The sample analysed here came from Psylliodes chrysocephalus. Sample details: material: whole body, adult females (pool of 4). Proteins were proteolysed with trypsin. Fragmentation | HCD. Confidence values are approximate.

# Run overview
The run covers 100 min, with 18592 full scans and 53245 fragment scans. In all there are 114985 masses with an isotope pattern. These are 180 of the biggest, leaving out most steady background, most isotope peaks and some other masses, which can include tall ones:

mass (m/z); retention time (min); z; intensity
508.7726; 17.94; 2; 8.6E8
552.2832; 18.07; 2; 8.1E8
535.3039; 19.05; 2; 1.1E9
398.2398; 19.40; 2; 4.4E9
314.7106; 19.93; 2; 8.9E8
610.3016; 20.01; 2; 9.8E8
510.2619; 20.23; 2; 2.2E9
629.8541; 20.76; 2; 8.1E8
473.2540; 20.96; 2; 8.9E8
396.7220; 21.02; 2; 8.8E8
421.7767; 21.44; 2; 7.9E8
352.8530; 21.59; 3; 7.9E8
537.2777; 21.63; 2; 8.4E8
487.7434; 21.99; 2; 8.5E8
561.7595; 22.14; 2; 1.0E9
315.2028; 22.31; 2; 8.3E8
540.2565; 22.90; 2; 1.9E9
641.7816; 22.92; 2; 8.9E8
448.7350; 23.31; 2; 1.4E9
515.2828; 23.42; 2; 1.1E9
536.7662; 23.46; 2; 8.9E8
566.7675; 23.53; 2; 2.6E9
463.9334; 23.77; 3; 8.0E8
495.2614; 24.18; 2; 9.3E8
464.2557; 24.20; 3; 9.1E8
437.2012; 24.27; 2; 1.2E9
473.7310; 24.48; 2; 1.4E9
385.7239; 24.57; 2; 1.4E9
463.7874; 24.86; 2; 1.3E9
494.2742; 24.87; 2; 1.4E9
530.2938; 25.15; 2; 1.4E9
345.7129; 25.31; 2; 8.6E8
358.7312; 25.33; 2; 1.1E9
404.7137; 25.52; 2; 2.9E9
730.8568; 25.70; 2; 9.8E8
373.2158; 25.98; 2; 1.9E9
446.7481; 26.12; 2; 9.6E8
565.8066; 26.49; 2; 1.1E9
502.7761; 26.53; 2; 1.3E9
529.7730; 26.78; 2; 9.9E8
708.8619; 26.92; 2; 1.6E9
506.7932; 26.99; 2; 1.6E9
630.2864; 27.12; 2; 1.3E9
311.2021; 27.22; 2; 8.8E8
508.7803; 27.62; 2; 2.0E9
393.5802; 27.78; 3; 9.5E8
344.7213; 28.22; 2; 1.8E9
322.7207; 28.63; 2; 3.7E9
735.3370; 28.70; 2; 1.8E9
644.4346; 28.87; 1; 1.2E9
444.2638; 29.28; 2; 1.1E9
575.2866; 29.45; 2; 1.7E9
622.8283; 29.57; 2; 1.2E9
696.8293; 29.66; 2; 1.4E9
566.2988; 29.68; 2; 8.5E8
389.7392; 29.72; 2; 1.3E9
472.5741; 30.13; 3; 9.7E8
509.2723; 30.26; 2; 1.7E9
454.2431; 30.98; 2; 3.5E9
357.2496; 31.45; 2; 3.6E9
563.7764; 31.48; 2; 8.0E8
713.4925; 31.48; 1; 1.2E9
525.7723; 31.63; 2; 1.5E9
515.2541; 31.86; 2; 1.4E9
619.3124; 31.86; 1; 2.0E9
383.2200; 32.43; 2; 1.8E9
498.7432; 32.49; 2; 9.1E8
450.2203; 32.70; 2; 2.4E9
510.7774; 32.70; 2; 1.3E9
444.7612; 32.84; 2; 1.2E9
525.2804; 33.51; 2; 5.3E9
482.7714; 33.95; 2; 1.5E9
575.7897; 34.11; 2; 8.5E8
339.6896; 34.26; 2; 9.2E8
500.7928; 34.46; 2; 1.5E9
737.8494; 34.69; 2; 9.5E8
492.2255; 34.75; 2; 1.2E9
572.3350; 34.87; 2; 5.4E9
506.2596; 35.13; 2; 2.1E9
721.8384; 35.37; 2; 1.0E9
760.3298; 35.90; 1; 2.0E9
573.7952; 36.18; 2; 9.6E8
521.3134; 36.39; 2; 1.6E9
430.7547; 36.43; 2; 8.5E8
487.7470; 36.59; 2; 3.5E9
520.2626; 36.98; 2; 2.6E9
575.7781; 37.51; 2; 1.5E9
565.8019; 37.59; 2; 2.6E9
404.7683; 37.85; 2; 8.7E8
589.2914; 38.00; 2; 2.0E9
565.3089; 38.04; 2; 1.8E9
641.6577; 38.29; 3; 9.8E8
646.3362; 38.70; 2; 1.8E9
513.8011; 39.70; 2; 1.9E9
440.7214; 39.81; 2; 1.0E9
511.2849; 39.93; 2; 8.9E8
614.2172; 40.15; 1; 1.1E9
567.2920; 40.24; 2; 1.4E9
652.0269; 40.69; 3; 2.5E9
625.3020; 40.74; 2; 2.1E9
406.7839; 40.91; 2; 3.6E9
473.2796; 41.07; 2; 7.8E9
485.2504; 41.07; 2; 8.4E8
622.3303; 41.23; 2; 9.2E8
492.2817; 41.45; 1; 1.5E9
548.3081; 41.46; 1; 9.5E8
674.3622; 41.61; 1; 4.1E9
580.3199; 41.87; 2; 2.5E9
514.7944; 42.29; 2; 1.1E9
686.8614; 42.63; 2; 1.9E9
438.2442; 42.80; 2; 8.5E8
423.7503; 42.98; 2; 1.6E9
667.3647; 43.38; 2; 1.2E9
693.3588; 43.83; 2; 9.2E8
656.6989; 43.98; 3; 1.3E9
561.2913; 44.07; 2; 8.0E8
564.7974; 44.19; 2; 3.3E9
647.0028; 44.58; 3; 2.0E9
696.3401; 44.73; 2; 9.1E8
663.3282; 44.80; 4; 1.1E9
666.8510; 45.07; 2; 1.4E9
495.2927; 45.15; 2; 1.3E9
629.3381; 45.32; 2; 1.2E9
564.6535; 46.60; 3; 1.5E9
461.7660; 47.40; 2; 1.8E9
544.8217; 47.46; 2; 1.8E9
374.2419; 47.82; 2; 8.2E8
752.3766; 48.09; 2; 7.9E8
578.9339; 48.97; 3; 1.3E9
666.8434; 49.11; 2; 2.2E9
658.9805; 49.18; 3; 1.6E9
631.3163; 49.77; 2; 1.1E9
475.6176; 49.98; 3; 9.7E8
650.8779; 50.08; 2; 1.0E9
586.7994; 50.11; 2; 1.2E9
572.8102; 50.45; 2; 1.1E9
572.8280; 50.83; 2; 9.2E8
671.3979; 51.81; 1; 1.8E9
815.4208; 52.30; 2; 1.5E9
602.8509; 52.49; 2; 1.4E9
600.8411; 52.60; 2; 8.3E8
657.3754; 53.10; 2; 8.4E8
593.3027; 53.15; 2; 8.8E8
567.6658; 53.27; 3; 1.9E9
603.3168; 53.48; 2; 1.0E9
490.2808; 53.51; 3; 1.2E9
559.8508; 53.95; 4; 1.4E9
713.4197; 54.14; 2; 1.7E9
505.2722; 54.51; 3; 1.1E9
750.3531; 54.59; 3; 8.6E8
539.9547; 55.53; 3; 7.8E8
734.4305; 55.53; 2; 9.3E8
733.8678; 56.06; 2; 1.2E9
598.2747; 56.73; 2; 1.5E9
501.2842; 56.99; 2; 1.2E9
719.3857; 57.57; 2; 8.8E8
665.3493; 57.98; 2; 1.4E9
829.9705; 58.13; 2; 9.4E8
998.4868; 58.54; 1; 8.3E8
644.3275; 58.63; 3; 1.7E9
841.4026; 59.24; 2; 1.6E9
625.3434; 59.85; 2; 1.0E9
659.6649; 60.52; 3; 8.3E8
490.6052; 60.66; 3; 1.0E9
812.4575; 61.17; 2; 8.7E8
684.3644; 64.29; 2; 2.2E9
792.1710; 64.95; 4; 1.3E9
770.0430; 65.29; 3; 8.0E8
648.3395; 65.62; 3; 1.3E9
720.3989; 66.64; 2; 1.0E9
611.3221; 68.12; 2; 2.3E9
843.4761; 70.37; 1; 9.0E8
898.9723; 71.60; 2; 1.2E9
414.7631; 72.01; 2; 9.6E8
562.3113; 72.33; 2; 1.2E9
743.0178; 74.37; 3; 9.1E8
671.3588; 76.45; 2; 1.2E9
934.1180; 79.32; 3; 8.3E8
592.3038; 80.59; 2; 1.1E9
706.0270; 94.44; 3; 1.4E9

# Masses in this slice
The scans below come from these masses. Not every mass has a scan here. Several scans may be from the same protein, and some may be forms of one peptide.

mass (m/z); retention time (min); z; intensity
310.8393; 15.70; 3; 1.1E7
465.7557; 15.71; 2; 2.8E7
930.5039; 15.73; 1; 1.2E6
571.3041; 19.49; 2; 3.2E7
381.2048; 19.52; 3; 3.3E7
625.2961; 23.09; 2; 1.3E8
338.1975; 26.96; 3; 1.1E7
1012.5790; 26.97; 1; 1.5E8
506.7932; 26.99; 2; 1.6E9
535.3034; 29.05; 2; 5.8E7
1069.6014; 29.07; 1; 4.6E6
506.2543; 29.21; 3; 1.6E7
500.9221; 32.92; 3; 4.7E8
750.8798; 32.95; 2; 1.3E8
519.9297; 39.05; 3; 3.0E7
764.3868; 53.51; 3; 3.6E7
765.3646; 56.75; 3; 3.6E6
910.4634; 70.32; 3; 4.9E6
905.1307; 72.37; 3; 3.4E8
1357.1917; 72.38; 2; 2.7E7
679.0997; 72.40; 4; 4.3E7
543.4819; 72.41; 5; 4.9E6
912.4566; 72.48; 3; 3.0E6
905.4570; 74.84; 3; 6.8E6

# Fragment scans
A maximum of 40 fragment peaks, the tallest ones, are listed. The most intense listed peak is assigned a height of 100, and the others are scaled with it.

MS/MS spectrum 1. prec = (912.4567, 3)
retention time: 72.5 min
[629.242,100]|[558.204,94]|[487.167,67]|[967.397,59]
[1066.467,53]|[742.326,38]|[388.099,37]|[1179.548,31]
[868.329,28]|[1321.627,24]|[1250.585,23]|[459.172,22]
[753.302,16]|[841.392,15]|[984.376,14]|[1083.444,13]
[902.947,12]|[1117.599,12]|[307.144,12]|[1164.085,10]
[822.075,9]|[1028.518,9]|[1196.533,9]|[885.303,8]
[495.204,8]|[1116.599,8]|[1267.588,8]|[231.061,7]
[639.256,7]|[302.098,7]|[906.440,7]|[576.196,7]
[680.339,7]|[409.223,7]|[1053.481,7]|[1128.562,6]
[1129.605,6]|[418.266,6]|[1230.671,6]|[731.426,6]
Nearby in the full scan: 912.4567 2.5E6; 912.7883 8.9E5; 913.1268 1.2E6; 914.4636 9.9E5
Rank 1: ASIHAEAPEFVDMSVEQEILVTGIK plus a sodium ion in place of a proton (+21.982 Da), site not determined (confidence 0.40)
Fragment assignments: b4 409.223, y4 418.266, b7 680.339, y22^3+ 822.075, b9 906.440, y18^2+ 1028.518, b10 1053.481, y20^2+ 1128.562, y21^2+ 1164.085

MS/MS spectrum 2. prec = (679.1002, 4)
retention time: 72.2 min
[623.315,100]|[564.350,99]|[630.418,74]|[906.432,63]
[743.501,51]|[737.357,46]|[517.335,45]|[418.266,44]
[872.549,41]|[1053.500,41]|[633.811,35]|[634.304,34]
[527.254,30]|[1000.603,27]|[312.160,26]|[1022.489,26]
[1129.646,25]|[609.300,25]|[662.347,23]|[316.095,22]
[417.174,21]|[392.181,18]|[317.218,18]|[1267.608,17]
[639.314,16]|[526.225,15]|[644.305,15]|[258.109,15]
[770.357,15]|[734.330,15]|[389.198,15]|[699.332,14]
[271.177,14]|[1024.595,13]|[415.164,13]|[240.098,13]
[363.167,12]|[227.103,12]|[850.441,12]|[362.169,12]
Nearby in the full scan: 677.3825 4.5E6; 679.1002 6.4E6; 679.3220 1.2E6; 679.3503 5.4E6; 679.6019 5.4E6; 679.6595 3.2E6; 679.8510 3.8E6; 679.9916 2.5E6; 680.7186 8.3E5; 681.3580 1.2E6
Rank 1: ASIHAEAPEFVDMSVEQEILVTGIK (confidence 0.99)
Fragment assignments: internal PE 227.103, internal EQ-H2O 240.098, internal EQ 258.109, y3 317.218, internal FVD 362.169, b8^2+ 389.198, y4 418.266, y5 517.335, b10^2+ 527.254, b6 609.300, y6 630.418, b12^2+ 634.304, b14-H2O^2+ 734.330, y7 743.501, y8 872.549, b9 906.432, y9 1000.603, b10 1053.500, y10 1129.646

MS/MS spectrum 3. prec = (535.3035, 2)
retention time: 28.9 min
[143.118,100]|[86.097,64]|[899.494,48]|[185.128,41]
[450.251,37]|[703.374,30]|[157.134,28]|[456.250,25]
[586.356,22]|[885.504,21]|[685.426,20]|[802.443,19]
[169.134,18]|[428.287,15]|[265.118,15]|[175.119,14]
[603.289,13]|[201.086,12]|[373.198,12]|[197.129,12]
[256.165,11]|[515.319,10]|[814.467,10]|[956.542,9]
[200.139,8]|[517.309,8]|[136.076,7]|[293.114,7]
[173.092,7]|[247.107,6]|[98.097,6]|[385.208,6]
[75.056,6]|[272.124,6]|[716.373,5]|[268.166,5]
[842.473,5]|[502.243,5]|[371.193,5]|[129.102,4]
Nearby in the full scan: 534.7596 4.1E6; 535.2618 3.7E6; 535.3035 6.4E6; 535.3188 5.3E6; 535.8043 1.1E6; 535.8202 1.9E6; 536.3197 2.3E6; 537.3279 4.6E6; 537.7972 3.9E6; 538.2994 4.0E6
Rank 1: [Carbamidomethyl]-IPVGEATLGR (confidence 0.85)
Fragment assignments: L/I immonium 86.097, a1 143.118, internal PV-CO 169.134, internal AT 173.092, y1 175.119, internal PV 197.129, internal EA 201.086, b2 268.166, y9^2+ 450.251, y5 517.309, y7 703.374, y8 802.443, y9 899.494

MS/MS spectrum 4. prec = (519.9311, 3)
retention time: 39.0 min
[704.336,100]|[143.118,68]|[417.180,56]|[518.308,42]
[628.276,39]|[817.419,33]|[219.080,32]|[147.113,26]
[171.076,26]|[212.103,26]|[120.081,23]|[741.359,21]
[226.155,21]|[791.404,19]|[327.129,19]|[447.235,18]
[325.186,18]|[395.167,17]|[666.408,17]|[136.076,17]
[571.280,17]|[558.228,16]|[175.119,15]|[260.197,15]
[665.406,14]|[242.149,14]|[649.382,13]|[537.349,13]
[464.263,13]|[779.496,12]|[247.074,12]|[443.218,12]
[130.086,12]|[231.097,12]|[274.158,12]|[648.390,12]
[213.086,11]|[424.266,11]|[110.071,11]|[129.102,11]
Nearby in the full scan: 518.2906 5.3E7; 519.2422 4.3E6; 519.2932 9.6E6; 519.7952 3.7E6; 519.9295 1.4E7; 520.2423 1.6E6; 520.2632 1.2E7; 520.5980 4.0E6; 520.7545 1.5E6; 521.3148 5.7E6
Rank 1: [Carbamidomethyl]-IMDPNIIGAEHYK (confidence 0.75)
Fragment assignments: H immonium 110.071, y1-H2O 129.102, y1-NH3 130.086, Y immonium 136.076, a1 143.118, y1 147.113, internal PN 212.103, internal DP 213.086, internal MD-CO 219.080, internal IGA 242.149, internal MD 247.074, a2 274.158, internal PNI 325.186, internal DPN 327.129, internal GAEH 395.167, b3 417.180, y3 447.235, b5 628.276, y6 704.336, b6 741.359, y7 817.419

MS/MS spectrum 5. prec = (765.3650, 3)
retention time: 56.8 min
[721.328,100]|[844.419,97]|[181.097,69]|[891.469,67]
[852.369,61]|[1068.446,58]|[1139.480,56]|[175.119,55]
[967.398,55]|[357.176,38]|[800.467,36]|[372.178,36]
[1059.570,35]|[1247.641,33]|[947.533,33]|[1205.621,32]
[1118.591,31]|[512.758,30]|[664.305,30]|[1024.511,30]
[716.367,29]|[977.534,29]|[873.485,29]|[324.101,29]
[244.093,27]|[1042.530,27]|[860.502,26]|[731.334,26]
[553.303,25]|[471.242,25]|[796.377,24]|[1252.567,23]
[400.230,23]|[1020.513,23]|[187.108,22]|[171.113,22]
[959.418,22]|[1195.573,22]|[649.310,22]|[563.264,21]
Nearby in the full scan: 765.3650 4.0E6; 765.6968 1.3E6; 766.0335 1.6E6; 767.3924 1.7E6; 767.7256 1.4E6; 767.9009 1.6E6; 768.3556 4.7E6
Rank 1: IPS[Formyl]AVGYQPTLATDMGTMQER (confidence 0.70); or [Formyl]-IPSAVGYQPTLATDMGTMQER (confidence 0.10)
The fragments leave the site open.
Fragment assignments (first sequence): internal AV 171.113, y1 175.119, b6 553.303, y4 563.264, y5 664.305, b7 716.367, y6 721.328, b8 844.419, y7 852.369, y8 967.398, b10-H2O 1024.511, b10 1042.530, y9 1068.446, y10 1139.480, y11 1252.567

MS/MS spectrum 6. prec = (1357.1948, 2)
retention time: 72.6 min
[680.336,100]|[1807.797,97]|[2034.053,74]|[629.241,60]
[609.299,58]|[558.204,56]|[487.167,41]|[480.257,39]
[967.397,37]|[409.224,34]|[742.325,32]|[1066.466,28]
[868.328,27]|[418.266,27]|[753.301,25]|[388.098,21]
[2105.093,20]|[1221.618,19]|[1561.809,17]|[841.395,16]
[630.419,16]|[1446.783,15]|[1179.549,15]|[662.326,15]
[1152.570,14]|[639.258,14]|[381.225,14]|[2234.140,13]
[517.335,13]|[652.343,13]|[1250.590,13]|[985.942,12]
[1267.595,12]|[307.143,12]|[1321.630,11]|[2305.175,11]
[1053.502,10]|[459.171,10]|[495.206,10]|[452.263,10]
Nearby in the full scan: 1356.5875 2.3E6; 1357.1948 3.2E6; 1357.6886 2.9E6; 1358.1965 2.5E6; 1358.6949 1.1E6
The same neutral mass as scan 2, in a different charge state and at about the same time. Recurring here: scan 2's b6, b10, y4, y5 and y6.
Rank 1: ASIHAEAPEFVDMSVEQEILVTGIK (confidence 0.99)
Fragment assignments: a4 381.225, b4 409.224, y4 418.266, a5 452.263, b5 480.257, y5 517.335, b6 609.299, y6 630.419, a7 652.343, b7-H2O 662.326, b7 680.336, b18^2+ 985.942, b10 1053.502, b11 1152.570, y22^2+ 1221.618, b12 1267.595, y13 1446.783, y14 1561.809, y18 2034.053, y19 2105.093, y20 2234.140, y21 2305.175

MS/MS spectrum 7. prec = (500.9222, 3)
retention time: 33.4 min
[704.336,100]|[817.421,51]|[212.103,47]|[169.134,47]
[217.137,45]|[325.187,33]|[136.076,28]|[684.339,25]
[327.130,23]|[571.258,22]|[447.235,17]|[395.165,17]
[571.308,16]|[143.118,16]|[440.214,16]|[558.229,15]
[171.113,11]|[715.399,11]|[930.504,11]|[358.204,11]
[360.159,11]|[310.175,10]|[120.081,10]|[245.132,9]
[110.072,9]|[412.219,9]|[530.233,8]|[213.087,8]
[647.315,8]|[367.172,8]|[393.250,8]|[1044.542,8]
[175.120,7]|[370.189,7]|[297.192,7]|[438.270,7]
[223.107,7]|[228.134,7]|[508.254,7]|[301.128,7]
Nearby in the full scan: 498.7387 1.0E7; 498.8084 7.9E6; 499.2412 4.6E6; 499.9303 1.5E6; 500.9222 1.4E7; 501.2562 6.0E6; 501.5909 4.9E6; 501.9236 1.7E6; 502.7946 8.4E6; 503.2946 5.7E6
Rank 1: IMDPNIIGAEHYK (confidence 0.99)
Fragment assignments: H immonium 110.072, Y immonium 136.076, internal IG-CO 143.118, internal IG 171.113, internal PN 212.103, internal DP 213.087, a2 217.137, internal NI 228.134, b2 245.132, internal HY 301.128, y2 310.175, internal PNI 325.187, internal DPN 327.130, b3 360.159, internal GAEH 395.165, internal PNII 438.270, internal DPNI 440.214, y3 447.235, b5 571.258, y10^2+ 571.308, y5 647.315, b6 684.339, y6 704.336, y7 817.421, y8 930.504, y9 1044.542

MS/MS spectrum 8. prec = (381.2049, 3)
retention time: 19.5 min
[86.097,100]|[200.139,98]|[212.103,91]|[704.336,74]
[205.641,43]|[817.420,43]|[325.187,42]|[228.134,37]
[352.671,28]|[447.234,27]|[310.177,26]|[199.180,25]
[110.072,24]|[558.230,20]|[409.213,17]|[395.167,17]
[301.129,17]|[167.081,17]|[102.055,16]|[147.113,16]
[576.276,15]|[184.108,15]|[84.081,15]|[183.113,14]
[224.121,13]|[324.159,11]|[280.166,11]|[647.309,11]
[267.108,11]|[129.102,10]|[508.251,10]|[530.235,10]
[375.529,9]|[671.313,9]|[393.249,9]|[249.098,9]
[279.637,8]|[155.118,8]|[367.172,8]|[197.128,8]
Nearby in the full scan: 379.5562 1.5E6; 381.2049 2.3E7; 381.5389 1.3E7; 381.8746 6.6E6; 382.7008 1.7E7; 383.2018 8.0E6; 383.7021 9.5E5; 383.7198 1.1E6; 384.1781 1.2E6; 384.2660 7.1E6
Compared with scan 7, the neutral mass is about 359.15 Da lighter. Recurring here: scan 7's y2, y3, y5, y6 and y7. Moved by the same mass: scan 7's b5 to 212.103 (b2 here), b6 to 325.187 (b3 here).
Rank 1: PNIIGAEHYK (confidence 0.99)
Fragment assignments: K-NH3 immonium 84.081, L/I immonium 86.097, E immonium 102.055, H immonium 110.072, y1-H2O 129.102, y1 147.113, a2 184.108, internal NI-CO 200.139, b2 212.103, y3^2+ 224.121, internal NI 228.134, internal EH-H2O 249.098, internal EH 267.108, y4-H2O^2+ 279.637, internal HY 301.129, y2 310.177, y5^2+ 324.159, b3 325.187, y6^2+ 352.671, p-NH3^3+ 375.529, internal GAEH 395.167, y7^2+ 409.213, y3 447.234, y4 576.276, y5 647.309, y6 704.336, y7 817.420

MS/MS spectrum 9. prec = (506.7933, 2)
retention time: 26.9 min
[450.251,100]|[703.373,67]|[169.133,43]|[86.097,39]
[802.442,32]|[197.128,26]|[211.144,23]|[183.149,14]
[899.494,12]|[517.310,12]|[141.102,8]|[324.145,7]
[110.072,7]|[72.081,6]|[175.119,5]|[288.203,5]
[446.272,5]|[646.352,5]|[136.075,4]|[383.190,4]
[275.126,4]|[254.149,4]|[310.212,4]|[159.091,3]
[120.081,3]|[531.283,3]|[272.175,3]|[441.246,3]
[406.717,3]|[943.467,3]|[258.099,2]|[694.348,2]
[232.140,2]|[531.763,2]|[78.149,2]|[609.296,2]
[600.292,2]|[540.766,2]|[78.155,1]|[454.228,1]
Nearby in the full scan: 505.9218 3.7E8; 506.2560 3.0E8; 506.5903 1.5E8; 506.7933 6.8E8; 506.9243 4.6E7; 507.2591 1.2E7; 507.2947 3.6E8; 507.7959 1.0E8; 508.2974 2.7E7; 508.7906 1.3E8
Against scan 3, the neutral mass is about 57.02 Da lighter. The peaks in common include that scan's y1, y5, y7, y8, y9 and y9^2+. Shifted by that mass: that scan's b2 to 211.144.
Rank 1: IPVGEATLGR (confidence 0.99)
Fragment assignments: V immonium 72.081, L/I immonium 86.097, internal PV-CO 169.133, y1 175.119, a2 183.149, internal PV 197.128, b2 211.144, y2 232.140, internal PVG 254.149, b3 310.212, internal PVGE 383.190, y9-H2O^2+ 441.246, y4 446.272, y9^2+ 450.251, internal PVGEA 454.228, y5 517.310, y6 646.352, y7 703.373, y8 802.442, y9 899.494

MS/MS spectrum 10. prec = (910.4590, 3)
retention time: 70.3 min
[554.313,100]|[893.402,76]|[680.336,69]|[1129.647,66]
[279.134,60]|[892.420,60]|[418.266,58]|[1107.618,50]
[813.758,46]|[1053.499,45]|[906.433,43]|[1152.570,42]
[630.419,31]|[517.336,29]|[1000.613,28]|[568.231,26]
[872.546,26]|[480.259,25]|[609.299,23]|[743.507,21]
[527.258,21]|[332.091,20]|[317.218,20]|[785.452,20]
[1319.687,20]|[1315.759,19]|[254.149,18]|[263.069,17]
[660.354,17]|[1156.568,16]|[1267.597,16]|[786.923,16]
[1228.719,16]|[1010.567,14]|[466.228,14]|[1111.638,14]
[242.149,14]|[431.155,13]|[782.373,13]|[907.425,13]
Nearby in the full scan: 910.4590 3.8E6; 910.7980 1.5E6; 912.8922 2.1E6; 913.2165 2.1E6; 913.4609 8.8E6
Against scan 6, the neutral mass is about 15.98 Da heavier. The peaks in common include that scan's b6, b7, b10, b11, b12, y4, y5 and y6.
Rank 1: ASIHAEAPEFVDM[Oxidation]SVEQEILVTGIK (confidence 0.99)
Fragment assignments: b3-H2O 254.149, internal DM[Oxidation] 263.069, y3 317.218, y4 418.266, b5 480.259, y5 517.336, b10^2+ 527.258, b6 609.299, y6 630.419, b7 680.336, y7 743.507, y8 872.546, b9 906.433, y9 1000.613, b10 1053.499, y10-H2O 1111.638, y10 1129.647, b11 1152.570, b21^2+ 1156.568, y11 1228.719, b12 1267.597, y12 1315.759

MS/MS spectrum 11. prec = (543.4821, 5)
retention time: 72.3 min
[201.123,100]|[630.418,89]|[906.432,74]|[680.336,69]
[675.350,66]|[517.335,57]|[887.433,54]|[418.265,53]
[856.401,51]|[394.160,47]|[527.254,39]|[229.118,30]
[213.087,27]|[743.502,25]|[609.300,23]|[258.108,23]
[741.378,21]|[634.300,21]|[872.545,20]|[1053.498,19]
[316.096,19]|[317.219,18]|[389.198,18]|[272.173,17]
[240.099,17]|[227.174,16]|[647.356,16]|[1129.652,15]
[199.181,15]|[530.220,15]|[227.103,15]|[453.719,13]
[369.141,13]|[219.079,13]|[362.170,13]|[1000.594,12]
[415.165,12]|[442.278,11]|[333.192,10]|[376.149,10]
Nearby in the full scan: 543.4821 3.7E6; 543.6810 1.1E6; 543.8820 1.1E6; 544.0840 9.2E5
The same neutral mass as scan 6, in a different charge state and at about the same time. Recurring here: scan 6's b6, b7, b10, y4, y5 and y6.
Rank 1: ASIHAEAPEFVDMSVEQEILVTGIK (confidence 0.99)
Fragment assignments: internal IL-CO 199.181, y4-NH3^2+ 201.123, internal MS 219.079, internal PE 227.103, internal IL 227.174, internal VE 229.118, internal EQ-H2O 240.099, internal EQ 258.108, y3 317.219, internal FVD 362.170, b8^2+ 389.198, y4 418.265, b9^2+ 453.719, y5 517.335, b10^2+ 527.254, b6 609.300, y6 630.418, b12^2+ 634.300, b7 680.336, y7 743.502, y8 872.545, b9 906.432, b10 1053.498, y10 1129.652

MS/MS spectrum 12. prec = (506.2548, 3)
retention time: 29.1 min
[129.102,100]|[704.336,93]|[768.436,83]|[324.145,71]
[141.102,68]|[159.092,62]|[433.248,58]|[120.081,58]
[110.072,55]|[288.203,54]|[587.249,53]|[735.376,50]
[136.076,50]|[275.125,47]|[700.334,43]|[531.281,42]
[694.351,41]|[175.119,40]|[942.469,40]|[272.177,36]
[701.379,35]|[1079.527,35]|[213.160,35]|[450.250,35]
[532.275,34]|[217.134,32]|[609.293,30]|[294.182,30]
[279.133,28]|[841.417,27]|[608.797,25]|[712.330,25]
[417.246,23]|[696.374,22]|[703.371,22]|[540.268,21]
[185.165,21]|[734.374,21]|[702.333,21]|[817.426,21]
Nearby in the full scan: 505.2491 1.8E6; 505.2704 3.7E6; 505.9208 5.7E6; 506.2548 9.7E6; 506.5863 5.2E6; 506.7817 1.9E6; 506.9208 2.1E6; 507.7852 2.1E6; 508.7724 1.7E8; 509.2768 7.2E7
Compared with scan 7, the neutral mass is about 16.00 Da heavier. The peaks in common include that scan's y6 and y7. Shifted by that mass: that scan's b5 to 587.249, b6 to 700.334.
Rank 1: IM[Oxidation]DPNIIGAEHYK (confidence 0.75)
Fragment assignments: H immonium 110.072, y1-H2O 129.102, Y immonium 136.076, b5 587.249, b6 700.334, y12^2+ 702.333, y6 704.336, y7 817.426

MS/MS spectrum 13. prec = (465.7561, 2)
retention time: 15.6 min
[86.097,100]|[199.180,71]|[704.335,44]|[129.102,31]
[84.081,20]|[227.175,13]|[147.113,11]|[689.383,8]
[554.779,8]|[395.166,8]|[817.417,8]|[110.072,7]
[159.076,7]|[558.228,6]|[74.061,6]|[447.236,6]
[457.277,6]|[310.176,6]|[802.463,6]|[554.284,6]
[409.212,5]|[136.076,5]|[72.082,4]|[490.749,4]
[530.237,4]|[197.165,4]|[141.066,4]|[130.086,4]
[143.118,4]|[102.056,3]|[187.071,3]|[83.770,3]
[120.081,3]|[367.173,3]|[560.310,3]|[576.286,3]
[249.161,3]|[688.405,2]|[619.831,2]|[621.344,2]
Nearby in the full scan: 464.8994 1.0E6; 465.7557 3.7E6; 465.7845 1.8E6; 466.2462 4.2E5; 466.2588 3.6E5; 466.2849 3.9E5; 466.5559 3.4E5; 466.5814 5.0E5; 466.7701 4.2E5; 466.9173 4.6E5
Relative to scan 8, this peptide measures about 211.10 Da lighter. Shared peaks include scan 8's y1, y2, y3, y4, y6, y7 and y7^2+.
Rank 1: IIGAEHYK (confidence 0.99)
Fragment assignments: K-NH3 immonium 84.081, L/I immonium 86.097, E immonium 102.056, H immonium 110.072, y1-H2O 129.102, y1-NH3 130.086, Y immonium 136.076, y1 147.113, a2 199.180, b2 227.175, y2 310.176, internal GAEH 395.166, y7^2+ 409.212, y3 447.236, y4 576.286, b6 621.344, y6 704.335, y7 817.417

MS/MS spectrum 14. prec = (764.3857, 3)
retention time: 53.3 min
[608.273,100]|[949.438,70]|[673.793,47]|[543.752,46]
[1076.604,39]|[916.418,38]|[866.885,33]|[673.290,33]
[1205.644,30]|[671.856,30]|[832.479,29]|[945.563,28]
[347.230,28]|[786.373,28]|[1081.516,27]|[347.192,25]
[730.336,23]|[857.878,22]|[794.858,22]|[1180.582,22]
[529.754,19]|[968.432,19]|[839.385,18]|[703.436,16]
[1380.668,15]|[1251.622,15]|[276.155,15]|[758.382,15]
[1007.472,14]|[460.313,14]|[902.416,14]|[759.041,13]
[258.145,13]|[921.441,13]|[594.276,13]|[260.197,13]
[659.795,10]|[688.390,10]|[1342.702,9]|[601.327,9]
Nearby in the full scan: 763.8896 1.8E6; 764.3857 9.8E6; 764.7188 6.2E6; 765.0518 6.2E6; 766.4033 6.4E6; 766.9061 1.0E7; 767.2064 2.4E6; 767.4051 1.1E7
Rank 1: TREGNDLYHEMIESGVISLK (confidence 0.99)
Fragment assignments: y2 260.197, y3 347.230, y4 460.313, b9^2+ 543.752, b10^2+ 608.273, y12^2+ 671.856, b6 673.290, b11^2+ 673.793, y7 703.436, b12^2+ 730.336, p-H2O^3+ 758.382, b7 786.373, b13^2+ 794.858, y8 832.479, b15-H2O^2+ 857.878, b15^2+ 866.885, b16^2+ 916.418, a8 921.441, y9 945.563, b8 949.438, b18-H2O^2+ 1007.472, y10 1076.604, y11 1205.644, y12 1342.702

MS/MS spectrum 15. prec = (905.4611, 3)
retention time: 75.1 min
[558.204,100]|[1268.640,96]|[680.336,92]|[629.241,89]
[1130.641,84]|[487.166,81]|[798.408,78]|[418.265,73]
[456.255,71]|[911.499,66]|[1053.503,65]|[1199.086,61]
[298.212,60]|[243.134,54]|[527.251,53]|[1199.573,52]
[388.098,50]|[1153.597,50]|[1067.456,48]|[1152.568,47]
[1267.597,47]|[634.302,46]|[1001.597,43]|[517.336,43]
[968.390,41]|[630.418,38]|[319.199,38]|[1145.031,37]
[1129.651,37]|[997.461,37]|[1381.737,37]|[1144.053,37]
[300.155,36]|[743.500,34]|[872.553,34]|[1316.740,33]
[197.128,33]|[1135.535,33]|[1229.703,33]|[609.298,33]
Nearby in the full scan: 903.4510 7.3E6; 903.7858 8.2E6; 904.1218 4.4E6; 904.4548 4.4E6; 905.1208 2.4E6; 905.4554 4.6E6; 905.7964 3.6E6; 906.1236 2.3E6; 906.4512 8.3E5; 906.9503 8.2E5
Relative to scan 6, this peptide measures about 0.99 Da heavier. Shared peaks include that scan's b6, b7, b10, b11, b12, y4, y5 and y6.
Rank 1: ASIHAEAPEFVDMSVEQ[Deamidated]EILVTGIK (confidence 0.98)
Fragment assignments: internal EI 243.134, y4 418.265, y5 517.336, b10^2+ 527.251, b6 609.298, y6 630.418, b12^2+ 634.302, b7 680.336, y7 743.500, y8 872.553, y9 1001.597, b10 1053.503, y10 1130.641, b11 1152.568, b22^2+ 1199.573, y11 1229.703, b12 1267.597, y12 1316.740

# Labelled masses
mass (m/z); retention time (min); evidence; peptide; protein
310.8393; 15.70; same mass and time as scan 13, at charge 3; IIGAEHYK; ATP synthase subunit beta (A0A9P0GE64)
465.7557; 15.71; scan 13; IIGAEHYK; ATP synthase subunit beta (A0A9P0GE64)
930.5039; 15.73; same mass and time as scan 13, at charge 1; IIGAEHYK; ATP synthase subunit beta (A0A9P0GE64)
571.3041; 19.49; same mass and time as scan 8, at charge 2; PNIIGAEHYK; ATP synthase subunit beta (A0A9P0GE64)
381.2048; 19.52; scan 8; PNIIGAEHYK; ATP synthase subunit beta (A0A9P0GE64)
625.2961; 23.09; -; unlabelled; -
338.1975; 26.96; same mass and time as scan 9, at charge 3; IPVGEATLGR; ATP synthase subunit beta (A0A9P0GE64)
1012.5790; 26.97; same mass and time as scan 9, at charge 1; IPVGEATLGR; ATP synthase subunit beta (A0A9P0GE64)
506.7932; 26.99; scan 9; IPVGEATLGR; ATP synthase subunit beta (A0A9P0GE64)
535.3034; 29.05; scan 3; [Carbamidomethyl]-IPVGEATLGR; ATP synthase subunit beta (A0A9P0GE64)
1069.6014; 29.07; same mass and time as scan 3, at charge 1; [Carbamidomethyl]-IPVGEATLGR; ATP synthase subunit beta (A0A9P0GE64)
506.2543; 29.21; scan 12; IM[Oxidation]DPNIIGAEHYK (uncertain); ATP synthase subunit beta (A0A9P0GE64), if the peptide is right
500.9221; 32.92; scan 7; IMDPNIIGAEHYK; ATP synthase subunit beta (A0A9P0GE64)
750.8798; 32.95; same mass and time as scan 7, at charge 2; IMDPNIIGAEHYK; ATP synthase subunit beta (A0A9P0GE64)
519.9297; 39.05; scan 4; [Carbamidomethyl]-IMDPNIIGAEHYK (uncertain); ATP synthase subunit beta (A0A9P0GE64), if the peptide is right
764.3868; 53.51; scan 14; TREGNDLYHEMIESGVISLK; ATP synthase subunit beta (A0A9P0GE64)
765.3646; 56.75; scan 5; IPS[Formyl]AVGYQPTLATDMGTMQER (uncertain); ATP synthase subunit beta (A0A9P0GE64), if the peptide is right
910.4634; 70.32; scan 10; ASIHAEAPEFVDM[Oxidation]SVEQEILVTGIK; ATP synthase subunit beta (A0A9P0GE64)
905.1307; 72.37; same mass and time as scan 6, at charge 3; ASIHAEAPEFVDMSVEQEILVTGIK; ATP synthase subunit beta (A0A9P0GE64)
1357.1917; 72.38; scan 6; ASIHAEAPEFVDMSVEQEILVTGIK; ATP synthase subunit beta (A0A9P0GE64)
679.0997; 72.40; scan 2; ASIHAEAPEFVDMSVEQEILVTGIK; ATP synthase subunit beta (A0A9P0GE64)
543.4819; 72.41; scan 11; ASIHAEAPEFVDMSVEQEILVTGIK; ATP synthase subunit beta (A0A9P0GE64)
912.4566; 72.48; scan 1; ASIHAEAPEFVDMSVEQEILVTGIK with a sodium ion in place of a proton (+21.982 Da) (unlocalised) (only a guess); ATP synthase subunit beta (A0A9P0GE64), if the peptide is right
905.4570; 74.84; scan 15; ASIHAEAPEFVDMSVEQ[Deamidated]EILVTGIK; ATP synthase subunit beta (A0A9P0GE64)

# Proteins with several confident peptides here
- Scans 2, 3, 6, 7, 8, 9, 10, 11, 13, 14 and 15: 6 peptides of ATP synthase subunit beta (PSYICH_LOCUS10510, A0A9P0GE64). These scans cover residues 124-133, 154-178, 230-249 and 397-409 of its 517 residues. Scans 1, 4, 5 and 12 may belong here too.